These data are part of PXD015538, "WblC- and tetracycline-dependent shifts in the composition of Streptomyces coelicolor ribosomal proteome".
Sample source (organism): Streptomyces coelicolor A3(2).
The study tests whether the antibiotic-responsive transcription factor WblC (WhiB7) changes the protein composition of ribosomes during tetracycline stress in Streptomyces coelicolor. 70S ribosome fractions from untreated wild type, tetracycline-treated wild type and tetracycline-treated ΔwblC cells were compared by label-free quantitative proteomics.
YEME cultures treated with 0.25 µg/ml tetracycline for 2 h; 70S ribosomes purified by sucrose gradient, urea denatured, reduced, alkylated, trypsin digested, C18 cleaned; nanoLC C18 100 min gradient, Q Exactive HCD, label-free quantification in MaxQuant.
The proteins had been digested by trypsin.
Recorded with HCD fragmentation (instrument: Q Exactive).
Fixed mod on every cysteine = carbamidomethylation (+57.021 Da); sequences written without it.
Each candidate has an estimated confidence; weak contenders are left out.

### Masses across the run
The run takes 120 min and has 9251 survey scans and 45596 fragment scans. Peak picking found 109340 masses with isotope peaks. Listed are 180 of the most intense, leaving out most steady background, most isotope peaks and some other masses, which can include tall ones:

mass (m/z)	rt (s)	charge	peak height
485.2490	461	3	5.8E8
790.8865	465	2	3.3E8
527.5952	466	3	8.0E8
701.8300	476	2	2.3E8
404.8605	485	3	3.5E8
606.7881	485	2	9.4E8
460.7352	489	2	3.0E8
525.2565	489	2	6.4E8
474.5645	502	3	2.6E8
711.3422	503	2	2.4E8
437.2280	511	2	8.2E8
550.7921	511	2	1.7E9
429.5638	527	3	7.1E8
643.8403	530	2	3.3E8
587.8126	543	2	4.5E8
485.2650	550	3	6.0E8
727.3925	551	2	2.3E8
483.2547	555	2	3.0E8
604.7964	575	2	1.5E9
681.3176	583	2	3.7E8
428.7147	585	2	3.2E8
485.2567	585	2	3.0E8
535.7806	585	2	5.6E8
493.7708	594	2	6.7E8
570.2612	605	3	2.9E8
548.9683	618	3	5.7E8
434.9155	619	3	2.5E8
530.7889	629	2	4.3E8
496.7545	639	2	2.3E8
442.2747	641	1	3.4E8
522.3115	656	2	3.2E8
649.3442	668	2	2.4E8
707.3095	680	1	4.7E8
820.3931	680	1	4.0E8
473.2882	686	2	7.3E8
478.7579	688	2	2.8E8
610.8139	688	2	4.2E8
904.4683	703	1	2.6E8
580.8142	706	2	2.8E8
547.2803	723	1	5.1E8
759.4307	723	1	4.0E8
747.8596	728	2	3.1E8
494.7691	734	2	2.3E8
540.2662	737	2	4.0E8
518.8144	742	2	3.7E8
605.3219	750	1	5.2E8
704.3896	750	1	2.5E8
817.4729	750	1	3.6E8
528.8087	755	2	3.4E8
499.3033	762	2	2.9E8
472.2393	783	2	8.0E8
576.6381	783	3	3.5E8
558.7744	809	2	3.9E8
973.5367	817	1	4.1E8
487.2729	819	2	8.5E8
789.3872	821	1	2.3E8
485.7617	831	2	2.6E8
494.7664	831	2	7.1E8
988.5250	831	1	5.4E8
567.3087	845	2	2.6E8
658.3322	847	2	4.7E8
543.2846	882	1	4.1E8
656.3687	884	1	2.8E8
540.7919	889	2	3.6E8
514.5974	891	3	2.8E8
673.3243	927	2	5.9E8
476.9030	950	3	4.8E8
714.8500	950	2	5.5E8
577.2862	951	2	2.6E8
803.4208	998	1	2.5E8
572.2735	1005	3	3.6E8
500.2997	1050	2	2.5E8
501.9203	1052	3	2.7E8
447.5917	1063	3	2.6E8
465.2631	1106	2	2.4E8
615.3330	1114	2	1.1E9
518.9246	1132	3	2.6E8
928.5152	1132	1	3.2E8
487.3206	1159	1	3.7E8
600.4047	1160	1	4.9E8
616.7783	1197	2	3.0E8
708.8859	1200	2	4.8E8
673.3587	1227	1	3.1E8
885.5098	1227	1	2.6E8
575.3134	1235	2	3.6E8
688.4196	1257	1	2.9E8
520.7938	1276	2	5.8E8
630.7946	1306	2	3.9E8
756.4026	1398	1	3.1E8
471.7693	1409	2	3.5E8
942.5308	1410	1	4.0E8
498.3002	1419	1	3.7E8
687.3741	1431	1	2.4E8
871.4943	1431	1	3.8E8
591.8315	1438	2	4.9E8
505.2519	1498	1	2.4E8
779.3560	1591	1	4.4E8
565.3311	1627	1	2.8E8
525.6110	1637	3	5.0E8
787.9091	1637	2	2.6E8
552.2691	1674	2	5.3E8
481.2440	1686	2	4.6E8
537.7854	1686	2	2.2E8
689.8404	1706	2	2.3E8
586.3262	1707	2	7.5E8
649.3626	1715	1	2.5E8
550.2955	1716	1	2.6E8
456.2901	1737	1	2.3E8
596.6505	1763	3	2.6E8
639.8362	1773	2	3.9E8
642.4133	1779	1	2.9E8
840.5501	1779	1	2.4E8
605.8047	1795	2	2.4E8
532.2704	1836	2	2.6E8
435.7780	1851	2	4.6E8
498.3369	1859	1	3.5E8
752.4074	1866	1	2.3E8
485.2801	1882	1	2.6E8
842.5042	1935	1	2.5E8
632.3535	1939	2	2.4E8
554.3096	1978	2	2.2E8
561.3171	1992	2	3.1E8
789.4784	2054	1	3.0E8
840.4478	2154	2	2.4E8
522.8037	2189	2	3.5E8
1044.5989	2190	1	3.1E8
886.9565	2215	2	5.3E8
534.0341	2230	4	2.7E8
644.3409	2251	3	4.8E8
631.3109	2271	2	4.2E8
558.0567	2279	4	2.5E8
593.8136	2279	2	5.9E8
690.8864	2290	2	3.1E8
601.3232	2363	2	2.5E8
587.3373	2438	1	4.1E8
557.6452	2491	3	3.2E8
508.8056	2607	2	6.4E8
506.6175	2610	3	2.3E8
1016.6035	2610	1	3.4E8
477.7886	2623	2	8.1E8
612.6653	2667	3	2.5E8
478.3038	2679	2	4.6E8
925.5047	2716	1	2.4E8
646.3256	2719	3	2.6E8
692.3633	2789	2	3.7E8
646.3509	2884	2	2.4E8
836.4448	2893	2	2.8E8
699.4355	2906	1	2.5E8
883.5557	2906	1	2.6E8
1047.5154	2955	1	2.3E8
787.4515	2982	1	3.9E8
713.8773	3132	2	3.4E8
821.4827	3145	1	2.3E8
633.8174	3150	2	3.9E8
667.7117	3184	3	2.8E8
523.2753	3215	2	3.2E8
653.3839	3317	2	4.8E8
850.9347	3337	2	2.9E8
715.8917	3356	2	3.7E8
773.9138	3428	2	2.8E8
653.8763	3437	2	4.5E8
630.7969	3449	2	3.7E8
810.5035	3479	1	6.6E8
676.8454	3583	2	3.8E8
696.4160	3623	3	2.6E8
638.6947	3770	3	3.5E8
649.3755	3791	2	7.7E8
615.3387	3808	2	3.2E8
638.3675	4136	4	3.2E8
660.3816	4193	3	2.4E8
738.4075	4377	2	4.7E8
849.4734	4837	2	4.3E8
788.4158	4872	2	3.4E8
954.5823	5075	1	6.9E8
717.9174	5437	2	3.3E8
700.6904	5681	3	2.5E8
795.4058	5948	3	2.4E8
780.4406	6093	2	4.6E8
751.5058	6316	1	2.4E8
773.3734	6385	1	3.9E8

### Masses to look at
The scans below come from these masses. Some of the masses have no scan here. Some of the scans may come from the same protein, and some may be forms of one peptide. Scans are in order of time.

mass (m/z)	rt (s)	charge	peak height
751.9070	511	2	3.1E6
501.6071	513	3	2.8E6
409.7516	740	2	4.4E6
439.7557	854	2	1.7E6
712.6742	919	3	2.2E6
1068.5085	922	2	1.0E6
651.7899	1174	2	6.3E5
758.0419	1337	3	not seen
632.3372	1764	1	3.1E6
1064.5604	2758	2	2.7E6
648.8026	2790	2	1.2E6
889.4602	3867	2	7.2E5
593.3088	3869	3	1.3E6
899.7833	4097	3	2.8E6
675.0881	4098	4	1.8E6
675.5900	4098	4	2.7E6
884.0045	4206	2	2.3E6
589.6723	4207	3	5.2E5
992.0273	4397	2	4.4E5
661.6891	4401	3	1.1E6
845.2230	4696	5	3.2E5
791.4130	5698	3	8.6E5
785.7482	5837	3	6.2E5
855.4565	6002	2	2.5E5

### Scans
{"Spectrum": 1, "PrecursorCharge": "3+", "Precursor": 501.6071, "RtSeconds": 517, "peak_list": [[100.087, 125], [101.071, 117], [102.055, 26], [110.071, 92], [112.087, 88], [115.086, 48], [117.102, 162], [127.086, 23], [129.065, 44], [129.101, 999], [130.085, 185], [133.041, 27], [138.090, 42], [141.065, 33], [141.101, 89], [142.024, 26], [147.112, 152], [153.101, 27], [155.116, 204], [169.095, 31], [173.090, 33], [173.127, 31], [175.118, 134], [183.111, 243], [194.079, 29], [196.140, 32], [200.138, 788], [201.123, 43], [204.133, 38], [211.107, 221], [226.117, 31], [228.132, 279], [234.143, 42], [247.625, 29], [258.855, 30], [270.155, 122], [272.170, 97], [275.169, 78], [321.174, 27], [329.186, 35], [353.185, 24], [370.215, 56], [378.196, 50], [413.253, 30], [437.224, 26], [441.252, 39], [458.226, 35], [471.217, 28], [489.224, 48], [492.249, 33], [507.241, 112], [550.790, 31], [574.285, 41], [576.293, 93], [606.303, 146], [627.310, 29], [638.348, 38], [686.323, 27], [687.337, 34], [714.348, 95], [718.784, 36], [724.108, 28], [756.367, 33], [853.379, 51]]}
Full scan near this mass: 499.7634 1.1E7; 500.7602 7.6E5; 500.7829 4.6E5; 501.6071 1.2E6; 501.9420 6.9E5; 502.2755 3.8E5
Explained peaks:
y1 +K	147.112
y2 +S	234.143
y3 +S	321.174
y4 +G	378.196
y5 +E	507.241
y6 +V	606.303
y12(2+)	638.348
b2 +VQ	228.132
y1-H2O	129.101
y1-NH3	130.085
y5-H2O	489.224
b2-NH3	211.107
a2	200.138
imm Q	101.071
imm E	102.055
Plausible peptides:
  VQLKDGQKVEGSSK | 99%
From: ATP-dependent zinc metalloprotease FtsH (ftsH, Q9X8I4)

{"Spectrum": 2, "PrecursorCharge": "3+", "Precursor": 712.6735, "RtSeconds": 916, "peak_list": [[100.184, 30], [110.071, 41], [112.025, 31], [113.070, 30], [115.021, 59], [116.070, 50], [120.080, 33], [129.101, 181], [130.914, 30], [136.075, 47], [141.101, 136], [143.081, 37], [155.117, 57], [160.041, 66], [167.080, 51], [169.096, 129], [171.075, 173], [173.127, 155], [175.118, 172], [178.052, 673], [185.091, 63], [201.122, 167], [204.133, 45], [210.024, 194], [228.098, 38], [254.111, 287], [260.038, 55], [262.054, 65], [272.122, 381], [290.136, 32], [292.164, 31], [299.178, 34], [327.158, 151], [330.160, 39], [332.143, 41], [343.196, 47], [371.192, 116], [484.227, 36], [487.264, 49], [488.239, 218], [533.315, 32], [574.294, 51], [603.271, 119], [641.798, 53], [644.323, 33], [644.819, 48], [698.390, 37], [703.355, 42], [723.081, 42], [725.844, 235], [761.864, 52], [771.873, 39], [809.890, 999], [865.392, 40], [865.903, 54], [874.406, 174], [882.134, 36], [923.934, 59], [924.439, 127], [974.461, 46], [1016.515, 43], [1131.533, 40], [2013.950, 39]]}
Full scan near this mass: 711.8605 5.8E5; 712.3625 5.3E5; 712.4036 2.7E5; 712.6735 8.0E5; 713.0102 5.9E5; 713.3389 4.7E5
Explained peaks:
y3 +PES	332.143
y4 +R	488.239
y5 +D	603.271
y11(2+)	641.798
y13(2+) +PA	725.844
y15(2+) +PA	809.890
y16(2+) +E	874.406
y17(2+) +V	923.934
y18(2+) +T	974.461
b3 +STT	290.136
y16-H2O(2+)	865.392
y16-NH3(2+)	865.903
b2-H2O	171.075
b3-H2O	272.122
b4-H2O	371.192
b19-NH3	2013.950
internal PA-CO	141.101
internal PA	169.096
internal TV-CO	173.127
internal TV	201.122
y17(2+) 13C	924.439
Plausible peptides:
  STTVEPAPAPERAPEDRPES | 90%
From: ATP-dependent zinc metalloprotease FtsH (ftsH, Q9X8I4)

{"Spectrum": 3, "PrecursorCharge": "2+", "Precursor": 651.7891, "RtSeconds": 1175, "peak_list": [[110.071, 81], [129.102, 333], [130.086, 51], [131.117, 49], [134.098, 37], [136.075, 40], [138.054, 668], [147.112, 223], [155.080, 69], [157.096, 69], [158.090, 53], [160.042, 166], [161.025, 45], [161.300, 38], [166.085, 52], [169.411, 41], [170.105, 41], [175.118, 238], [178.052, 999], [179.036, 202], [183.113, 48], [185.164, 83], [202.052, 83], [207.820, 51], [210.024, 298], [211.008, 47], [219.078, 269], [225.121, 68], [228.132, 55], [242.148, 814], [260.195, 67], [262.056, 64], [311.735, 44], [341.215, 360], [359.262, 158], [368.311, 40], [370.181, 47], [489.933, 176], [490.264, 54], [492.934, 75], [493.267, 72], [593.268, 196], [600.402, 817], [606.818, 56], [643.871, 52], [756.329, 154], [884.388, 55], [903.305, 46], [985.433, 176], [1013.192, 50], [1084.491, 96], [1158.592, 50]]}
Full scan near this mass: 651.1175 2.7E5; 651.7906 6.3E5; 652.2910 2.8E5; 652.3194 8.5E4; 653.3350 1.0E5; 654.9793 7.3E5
Explained peaks:
y1 +R	175.118
y5	593.268
y6 +Y	756.329
y7 +Q	884.388
y8 +T	985.433
y9 +V	1084.491
b2 +AM(ox)	219.078
y1-NH3	158.090
b2-CH4SO	155.080
imm Y	136.075
Plausible peptides:
  AM(ox)VTQYGMTER | 99%
From: ATP-dependent zinc metalloprotease FtsH (ftsH, Q9X8I4)

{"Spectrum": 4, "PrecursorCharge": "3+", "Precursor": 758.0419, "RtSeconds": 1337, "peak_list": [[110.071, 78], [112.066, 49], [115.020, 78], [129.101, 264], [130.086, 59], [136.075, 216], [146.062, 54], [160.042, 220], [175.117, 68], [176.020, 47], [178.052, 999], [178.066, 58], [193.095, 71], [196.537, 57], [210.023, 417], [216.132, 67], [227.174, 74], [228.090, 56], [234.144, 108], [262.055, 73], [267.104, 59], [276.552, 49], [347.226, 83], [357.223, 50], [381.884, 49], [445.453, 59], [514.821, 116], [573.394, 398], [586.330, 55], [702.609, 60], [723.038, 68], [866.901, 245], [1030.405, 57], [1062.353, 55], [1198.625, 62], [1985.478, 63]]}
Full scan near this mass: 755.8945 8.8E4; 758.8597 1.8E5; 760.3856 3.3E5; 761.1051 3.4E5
Explained peaks: no assignments
Plausible peptides: unknown

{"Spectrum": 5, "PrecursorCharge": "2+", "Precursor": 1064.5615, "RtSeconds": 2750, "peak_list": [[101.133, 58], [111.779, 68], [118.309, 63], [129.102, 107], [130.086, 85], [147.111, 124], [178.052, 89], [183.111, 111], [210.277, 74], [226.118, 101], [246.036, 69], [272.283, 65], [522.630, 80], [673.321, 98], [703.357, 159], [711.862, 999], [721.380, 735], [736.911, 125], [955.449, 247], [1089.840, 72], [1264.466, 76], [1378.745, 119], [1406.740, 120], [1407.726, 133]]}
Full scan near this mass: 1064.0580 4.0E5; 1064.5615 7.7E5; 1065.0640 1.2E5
Explained peaks:
y1 +K	147.111
y7	721.380
b9	955.449
b13	1406.740
y1-H2O	129.102
y1-NH3	130.086
a13	1378.745
internal PAG	226.118
Plausible peptides:
  TARNPQTGEPIQIPAGYSVK isolated at M+1 | 60%
From: DNA-binding protein HU 1 (hup1, P0A3H5), if the peptide is right

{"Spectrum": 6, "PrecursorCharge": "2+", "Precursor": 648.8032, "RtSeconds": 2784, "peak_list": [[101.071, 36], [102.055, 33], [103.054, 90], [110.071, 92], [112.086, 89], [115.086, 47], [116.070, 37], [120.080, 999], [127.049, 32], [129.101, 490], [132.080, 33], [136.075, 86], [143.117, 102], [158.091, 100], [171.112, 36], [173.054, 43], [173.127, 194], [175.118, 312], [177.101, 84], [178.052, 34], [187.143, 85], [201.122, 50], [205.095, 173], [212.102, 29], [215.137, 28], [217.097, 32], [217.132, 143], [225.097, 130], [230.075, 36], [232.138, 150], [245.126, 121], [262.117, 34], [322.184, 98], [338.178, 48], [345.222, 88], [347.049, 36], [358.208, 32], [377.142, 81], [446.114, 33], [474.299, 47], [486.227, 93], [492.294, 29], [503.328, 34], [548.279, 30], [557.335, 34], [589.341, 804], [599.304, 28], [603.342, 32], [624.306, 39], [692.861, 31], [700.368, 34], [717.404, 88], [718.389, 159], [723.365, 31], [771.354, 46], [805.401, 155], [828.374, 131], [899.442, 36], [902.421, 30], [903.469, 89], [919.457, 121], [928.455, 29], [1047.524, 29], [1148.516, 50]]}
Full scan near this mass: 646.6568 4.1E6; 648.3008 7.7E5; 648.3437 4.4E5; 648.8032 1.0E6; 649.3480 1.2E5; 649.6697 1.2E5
Explained peaks:
y1 +R	175.118
y2 +G	232.138
y3 +L	345.222
y4 +F	492.294
y5 +P	589.341
y6 +E	718.389
y7 +S	805.401
y8 +N	919.457
y11 +GGD	1148.516
b2 +FG	205.095
b3 +G	262.117
b4 +D	377.142
y1-NH3	158.091
y6-H2O	700.368
y8-NH3	902.421
a2	177.101
internal LG-CO	143.117
internal LG	171.112
internal GD	173.054
internal PF-CO	217.132
internal DN	230.075
internal PF	245.126
internal PFL	358.208
imm E	102.055
imm R-NH3	112.086
imm F	120.080
Plausible peptides:
  FGGDNSEPFLGR isolated at M+1 | 99%
From: ATP-dependent zinc metalloprotease FtsH (ftsH, Q9X8I4)

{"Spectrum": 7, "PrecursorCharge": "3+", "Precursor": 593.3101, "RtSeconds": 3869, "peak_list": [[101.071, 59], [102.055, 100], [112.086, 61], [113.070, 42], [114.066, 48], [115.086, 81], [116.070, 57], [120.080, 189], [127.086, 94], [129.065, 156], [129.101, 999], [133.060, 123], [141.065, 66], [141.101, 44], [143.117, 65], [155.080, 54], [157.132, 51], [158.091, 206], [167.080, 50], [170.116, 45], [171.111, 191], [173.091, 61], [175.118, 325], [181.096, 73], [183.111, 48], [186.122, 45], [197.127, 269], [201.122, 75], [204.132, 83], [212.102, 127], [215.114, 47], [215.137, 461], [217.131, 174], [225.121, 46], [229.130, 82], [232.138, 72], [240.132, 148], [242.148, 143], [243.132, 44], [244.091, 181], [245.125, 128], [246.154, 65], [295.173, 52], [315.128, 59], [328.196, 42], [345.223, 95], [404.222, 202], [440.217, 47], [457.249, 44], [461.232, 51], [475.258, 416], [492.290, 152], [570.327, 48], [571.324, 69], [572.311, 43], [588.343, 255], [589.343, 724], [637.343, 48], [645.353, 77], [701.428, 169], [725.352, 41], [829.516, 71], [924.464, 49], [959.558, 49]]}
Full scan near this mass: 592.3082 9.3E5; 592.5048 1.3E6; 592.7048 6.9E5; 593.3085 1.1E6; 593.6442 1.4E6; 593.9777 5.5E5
Explained peaks:
y1 +R	175.118
y2 +G	232.138
y3 +L	345.223
y4 +F	492.290
y5 +P	589.343
y5(2+)	295.173
b2 +LG	171.111
b3 +A	242.148
y1-NH3	158.091
y2-NH3	215.114
y3-NH3	328.196
y4-NH3	475.258
y5-NH3	572.311
a2	143.117
imm E	102.055
imm R-NH3	112.086
imm F	120.080
Plausible peptides:
  LGAIKFGGDNSEPFLGR | 90%
From: ATP-dependent zinc metalloprotease FtsH (ftsH, Q9X8I4)

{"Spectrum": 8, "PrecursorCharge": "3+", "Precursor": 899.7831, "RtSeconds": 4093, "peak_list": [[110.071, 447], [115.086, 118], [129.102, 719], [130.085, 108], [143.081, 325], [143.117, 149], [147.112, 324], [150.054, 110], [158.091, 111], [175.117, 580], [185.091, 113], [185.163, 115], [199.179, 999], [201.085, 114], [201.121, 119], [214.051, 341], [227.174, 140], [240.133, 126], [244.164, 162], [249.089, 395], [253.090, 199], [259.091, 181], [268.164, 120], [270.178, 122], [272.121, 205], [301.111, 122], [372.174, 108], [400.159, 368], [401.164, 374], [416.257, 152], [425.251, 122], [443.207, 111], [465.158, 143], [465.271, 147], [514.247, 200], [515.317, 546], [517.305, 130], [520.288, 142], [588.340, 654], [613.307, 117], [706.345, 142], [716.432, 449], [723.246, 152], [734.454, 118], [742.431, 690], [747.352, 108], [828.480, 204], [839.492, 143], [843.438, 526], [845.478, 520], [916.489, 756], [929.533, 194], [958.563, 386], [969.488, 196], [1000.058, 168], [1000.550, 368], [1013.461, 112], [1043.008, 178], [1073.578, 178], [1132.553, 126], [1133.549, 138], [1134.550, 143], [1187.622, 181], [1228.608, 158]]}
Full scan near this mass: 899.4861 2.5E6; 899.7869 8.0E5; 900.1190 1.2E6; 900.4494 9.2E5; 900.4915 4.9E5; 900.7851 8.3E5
Explained peaks:
y1 +R	175.117
y4 +GLA	416.257
y5 +T	517.305
y6 +A	588.340
y7 +K	716.432
y8 +E	845.478
y9 +I	958.563
y10 +D	1073.578
y11 +N	1187.622
y17(2+)	843.438
y19(2+) +HD	969.488
y20(2+) +F	1043.008
b2 +AA	143.081
b3 +E	272.121
b4 +E	401.164
b5 +L	514.247
b6 +V	613.307
y1-NH3	158.091
b22-H2O(2+)	1132.553
a2	115.086
internal AND	301.111
internal EEL	372.174
internal FHD	400.159
internal AEEL	443.207
imm H	110.071
Plausible peptides:
  AAEELVFHDPTTGAANDIEKATGLAR | 99%
From: ATP-dependent zinc metalloprotease FtsH (ftsH, Q9X8I4)

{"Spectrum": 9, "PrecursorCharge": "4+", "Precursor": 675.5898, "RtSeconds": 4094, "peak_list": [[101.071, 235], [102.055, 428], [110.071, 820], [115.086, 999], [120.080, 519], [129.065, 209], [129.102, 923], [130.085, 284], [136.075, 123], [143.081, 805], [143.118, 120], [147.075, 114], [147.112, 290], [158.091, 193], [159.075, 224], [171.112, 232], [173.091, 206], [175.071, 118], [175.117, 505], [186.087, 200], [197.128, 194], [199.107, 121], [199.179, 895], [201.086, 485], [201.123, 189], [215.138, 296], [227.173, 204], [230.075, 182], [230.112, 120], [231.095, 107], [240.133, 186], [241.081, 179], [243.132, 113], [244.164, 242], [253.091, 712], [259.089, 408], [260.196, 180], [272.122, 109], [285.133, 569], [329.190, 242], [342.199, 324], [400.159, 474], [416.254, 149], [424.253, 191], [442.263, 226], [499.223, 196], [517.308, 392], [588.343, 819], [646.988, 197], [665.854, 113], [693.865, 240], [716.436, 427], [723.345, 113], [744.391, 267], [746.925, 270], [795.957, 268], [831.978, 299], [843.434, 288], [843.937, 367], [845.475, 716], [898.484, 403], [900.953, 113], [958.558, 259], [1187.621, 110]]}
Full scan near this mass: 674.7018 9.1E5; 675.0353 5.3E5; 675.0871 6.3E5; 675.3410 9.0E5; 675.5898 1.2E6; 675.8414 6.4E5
Explained peaks:
y1 +R	175.117
y4 +GLA	416.254
y5 +T	517.308
y6 +A	588.343
y7 +K	716.436
y8 +E	845.475
y9 +I	958.558
y11 +ND	1187.621
y14(2+) +GAA	693.865
y15(2+) +T	744.391
y17(2+) +PT	843.434
y18(2+) +D	900.953
b2 +AA	143.081
b3 +E	272.122
y1-NH3	158.091
a2	115.086
internal TGA	230.112
internal ELV	342.199
internal FHD	400.159
internal IEKA	442.263
internal VFHD	499.223
imm E	102.055
imm H	110.071
imm F	120.080
y17(2+) 13C	843.937
Plausible peptides:
  AAEELVFHDPTTGAANDIEKATGLAR isolated at M+2 | 99%
From: ATP-dependent zinc metalloprotease FtsH (ftsH, Q9X8I4)

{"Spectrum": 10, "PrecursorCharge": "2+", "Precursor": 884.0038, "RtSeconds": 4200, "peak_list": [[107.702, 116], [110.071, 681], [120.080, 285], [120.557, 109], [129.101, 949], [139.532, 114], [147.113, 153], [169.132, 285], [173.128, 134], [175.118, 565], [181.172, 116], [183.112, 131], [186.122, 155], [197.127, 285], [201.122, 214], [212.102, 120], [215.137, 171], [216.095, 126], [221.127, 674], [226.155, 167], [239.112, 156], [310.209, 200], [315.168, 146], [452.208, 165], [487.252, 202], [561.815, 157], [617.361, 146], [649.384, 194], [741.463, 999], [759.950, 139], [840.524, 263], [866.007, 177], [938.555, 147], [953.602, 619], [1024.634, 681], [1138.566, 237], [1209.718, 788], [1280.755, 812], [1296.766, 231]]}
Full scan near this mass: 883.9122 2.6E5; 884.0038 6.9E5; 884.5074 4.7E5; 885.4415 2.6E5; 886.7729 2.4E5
Explained peaks:
y1 +R	175.118
y7	741.463
y8 +V	840.524
y9 +L	953.602
y10 +A	1024.634
y12 +GQ	1209.718
y13 +A	1280.755
b5	487.252
internal VP-CO	169.132
internal VP	197.127
internal TN	216.095
internal LVP	310.209
Plausible peptides:
  TATNVAGQALVPVIVSAR | 90%
From: Proton transport protein (SCO4498, Q9L0U6)

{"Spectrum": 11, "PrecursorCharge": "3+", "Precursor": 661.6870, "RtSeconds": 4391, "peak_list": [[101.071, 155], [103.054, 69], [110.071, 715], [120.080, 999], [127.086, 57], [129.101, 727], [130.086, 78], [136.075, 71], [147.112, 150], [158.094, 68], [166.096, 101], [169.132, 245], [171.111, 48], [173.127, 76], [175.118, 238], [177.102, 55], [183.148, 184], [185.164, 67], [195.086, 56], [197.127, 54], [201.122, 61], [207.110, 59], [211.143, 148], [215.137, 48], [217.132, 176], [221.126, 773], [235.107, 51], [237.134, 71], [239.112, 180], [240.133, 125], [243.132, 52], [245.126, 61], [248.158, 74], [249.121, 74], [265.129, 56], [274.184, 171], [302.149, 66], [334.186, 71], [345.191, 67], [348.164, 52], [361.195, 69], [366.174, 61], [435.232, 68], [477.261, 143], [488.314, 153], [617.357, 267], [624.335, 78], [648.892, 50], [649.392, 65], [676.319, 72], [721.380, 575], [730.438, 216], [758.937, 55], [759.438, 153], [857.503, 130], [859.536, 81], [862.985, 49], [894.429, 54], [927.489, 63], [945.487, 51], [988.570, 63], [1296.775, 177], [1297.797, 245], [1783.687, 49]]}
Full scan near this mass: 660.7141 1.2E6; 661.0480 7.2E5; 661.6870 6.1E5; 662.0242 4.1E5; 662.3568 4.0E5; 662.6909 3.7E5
Explained peaks:
y1 +K	147.112
y2 +T	248.158
y5 +GAT	477.261
y6 +F	624.335
y7 +P	721.380
y7(2+)	361.195
b2 +LG	171.111
b9	945.487
y1-H2O	129.101
y1-NH3	130.086
b9-H2O	927.489
internal PFG	302.149
internal PKEYAS	676.319
imm F	120.080
imm Y	136.075
Plausible peptides:
  LGVPKEYASFAVPFGATTK | 90%
From: Proton transport protein (SCO4498, Q9L0U6)
Likely interfering peptide: TFPVHTPIVEKIELVTR, charge 3, m/z 660.38; its peaks: y1 175.118, b2 249.121, y4 488.314, y5 617.357, y6 730.438, y11 1296.775

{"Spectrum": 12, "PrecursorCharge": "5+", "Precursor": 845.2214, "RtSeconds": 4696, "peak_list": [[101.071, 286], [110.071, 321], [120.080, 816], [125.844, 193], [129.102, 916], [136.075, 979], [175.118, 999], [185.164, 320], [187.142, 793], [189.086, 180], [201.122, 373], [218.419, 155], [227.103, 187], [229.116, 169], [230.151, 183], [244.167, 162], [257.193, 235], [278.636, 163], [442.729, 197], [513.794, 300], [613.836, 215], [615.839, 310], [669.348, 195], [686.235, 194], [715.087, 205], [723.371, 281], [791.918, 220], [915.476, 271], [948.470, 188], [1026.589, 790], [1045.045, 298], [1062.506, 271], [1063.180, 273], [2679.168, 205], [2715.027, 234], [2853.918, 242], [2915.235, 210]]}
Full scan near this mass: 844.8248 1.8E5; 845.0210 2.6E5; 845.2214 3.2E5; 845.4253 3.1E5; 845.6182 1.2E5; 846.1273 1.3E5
Explained peaks: no assignments
Plausible peptides: not identified

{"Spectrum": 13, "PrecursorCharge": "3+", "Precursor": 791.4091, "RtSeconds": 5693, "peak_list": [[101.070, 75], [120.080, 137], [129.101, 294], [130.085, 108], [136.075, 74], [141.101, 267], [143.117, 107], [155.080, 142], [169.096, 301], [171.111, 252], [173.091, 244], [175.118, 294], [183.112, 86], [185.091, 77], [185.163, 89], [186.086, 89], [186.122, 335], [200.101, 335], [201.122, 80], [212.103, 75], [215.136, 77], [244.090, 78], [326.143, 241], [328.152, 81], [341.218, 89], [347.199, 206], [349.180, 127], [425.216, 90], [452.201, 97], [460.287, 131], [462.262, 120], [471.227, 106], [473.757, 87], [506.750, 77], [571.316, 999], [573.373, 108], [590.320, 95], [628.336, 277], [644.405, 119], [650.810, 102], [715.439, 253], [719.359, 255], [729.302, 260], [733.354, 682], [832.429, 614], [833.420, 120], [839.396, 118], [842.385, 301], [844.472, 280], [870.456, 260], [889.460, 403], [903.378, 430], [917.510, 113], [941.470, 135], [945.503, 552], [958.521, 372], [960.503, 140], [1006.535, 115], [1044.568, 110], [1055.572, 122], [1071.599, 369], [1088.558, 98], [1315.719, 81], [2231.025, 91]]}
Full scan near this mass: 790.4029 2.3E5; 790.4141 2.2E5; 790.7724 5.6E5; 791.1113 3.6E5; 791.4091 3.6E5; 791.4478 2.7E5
Explained peaks:
y1 +R	175.118
y3 +TA	347.199
y4 +L	460.287
y5 +L	573.373
y6 +A	644.405
y7 +A	715.439
y8 +E	844.472
y9 +N	958.521
y10 +L	1071.599
b9	903.378
b9(2+)	452.201
b9-CH4SO	839.396
Plausible peptides:
  RTPGM(ox)TGADLAN(deam)VLNEAALLTAR | 50%
  RTPGM(ox)TGADLANVLNEAALLTAR isolated at M+1 | 30%
  RTP(ox)GMTGADLANVLNEAALLTAR isolated at M+1 | 10%
From: ATP-dependent zinc metalloprotease FtsH (ftsH, Q9X8I4)

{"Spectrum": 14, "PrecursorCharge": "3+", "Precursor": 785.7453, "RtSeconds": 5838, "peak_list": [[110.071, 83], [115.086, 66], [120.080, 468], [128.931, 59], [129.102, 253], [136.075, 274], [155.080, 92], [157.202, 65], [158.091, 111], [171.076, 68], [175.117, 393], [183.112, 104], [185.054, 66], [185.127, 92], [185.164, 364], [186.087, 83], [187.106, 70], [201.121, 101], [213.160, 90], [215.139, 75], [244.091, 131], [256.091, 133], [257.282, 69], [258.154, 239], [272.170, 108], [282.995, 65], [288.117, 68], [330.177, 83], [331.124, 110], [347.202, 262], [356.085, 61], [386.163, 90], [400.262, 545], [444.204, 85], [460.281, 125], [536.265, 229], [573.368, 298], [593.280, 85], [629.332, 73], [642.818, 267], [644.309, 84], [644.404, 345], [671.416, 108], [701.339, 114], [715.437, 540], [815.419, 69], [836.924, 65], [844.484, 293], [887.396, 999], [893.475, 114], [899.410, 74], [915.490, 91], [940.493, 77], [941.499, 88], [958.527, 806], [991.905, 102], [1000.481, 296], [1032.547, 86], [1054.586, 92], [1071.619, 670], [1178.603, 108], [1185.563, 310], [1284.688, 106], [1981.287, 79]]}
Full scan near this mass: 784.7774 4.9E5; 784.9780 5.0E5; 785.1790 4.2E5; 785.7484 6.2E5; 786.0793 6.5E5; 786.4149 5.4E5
Explained peaks:
y1 +R	175.117
y3 +TA	347.202
y4 +L	460.281
y5 +L	573.368
y6 +A	644.404
y7 +A	715.437
y8 +E	844.484
y9 +N	958.527
y10 +L	1071.619
b2 +RT	258.154
b6	644.309
b7 +G	701.339
b9 +AD	887.396
b9(2+)	444.204
b10 +L	1000.481
b11(2+) +A	536.265
b12 +N	1185.563
b12(2+)	593.280
b13(2+) +V	642.818
y1-NH3	158.091
y3-NH3	330.177
y9-NH3	941.499
y10-NH3	1054.586
internal PG	155.080
internal LA	185.127
internal VL-CO	185.164
internal AN	186.087
internal VL	213.160
internal LT	215.139
internal NE	244.091
internal NEAA	386.163
Plausible peptides:
  RTPGMTGADLANVLNEAALLTAR | 99%
From: ATP-dependent zinc metalloprotease FtsH (ftsH, Q9X8I4)

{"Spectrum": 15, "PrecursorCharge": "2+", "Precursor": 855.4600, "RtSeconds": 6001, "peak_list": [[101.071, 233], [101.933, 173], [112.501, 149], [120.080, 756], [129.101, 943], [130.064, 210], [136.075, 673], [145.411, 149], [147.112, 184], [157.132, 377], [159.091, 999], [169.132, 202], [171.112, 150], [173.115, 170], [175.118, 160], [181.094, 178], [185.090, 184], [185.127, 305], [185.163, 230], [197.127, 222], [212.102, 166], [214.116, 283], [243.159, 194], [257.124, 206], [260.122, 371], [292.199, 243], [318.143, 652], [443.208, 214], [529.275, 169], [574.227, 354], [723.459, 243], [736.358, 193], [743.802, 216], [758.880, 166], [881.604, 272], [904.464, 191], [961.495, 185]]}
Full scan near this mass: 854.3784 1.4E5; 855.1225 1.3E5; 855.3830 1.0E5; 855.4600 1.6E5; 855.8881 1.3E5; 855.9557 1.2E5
Explained peaks: no assignments
Plausible peptides: unknown

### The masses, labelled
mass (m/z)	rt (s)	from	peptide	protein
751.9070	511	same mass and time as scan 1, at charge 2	VQLKDGQKVEGSSK	ftsH
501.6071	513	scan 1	VQLKDGQKVEGSSK	ftsH
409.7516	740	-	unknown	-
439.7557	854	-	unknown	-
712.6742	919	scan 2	STTVEPAPAPERAPEDRPES	ftsH
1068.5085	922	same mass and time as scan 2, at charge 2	STTVEPAPAPERAPEDRPES	ftsH
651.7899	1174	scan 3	AM(ox)VTQYGMTER	ftsH
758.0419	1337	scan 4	unknown	-
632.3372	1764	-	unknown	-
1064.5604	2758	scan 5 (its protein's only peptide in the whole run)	TARNPQTGEPIQIPAGYSVK isolated at M+1 (uncertain)	hup1, if the peptide is right (rests on one peptide)
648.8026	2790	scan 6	FGGDNSEPFLGR isolated at M+1	ftsH
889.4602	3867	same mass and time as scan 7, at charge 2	LGAIKFGGDNSEPFLGR	ftsH
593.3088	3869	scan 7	LGAIKFGGDNSEPFLGR	ftsH
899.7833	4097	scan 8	AAEELVFHDPTTGAANDIEKATGLAR	ftsH
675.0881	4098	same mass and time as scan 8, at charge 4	AAEELVFHDPTTGAANDIEKATGLAR	ftsH
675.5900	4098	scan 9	AAEELVFHDPTTGAANDIEKATGLAR isolated at M+2	ftsH
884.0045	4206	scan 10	TATNVAGQALVPVIVSAR	Proton transport protein (Q9L0U6)
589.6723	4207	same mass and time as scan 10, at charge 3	TATNVAGQALVPVIVSAR	Proton transport protein (Q9L0U6)
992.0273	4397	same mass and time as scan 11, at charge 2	LGVPKEYASFAVPFGATTK	Proton transport protein (Q9L0U6)
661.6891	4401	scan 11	LGVPKEYASFAVPFGATTK	Proton transport protein (Q9L0U6)
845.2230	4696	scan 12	unknown	-
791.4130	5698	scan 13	RTPGM(ox)TGADLAN(deam)VLNEAALLTAR (modification uncertain)	ftsH
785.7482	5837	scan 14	RTPGMTGADLANVLNEAALLTAR	ftsH
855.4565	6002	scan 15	unknown	-

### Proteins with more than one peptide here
- Scans 1, 2, 3, 6, 7, 8, 9, 13 and 14: 7 peptides of ATP-dependent zinc metalloprotease FtsH (ftsH, Q9X8I4). These scans cover residues 55-68, 360-382, 482-535 and 649-668 of its 668 residues.
- Scans 10 and 11: 2 peptides of Proton transport protein (SCO4498, Q9L0U6). These scans cover residues 289-307 and 389-406 of its 440 residues.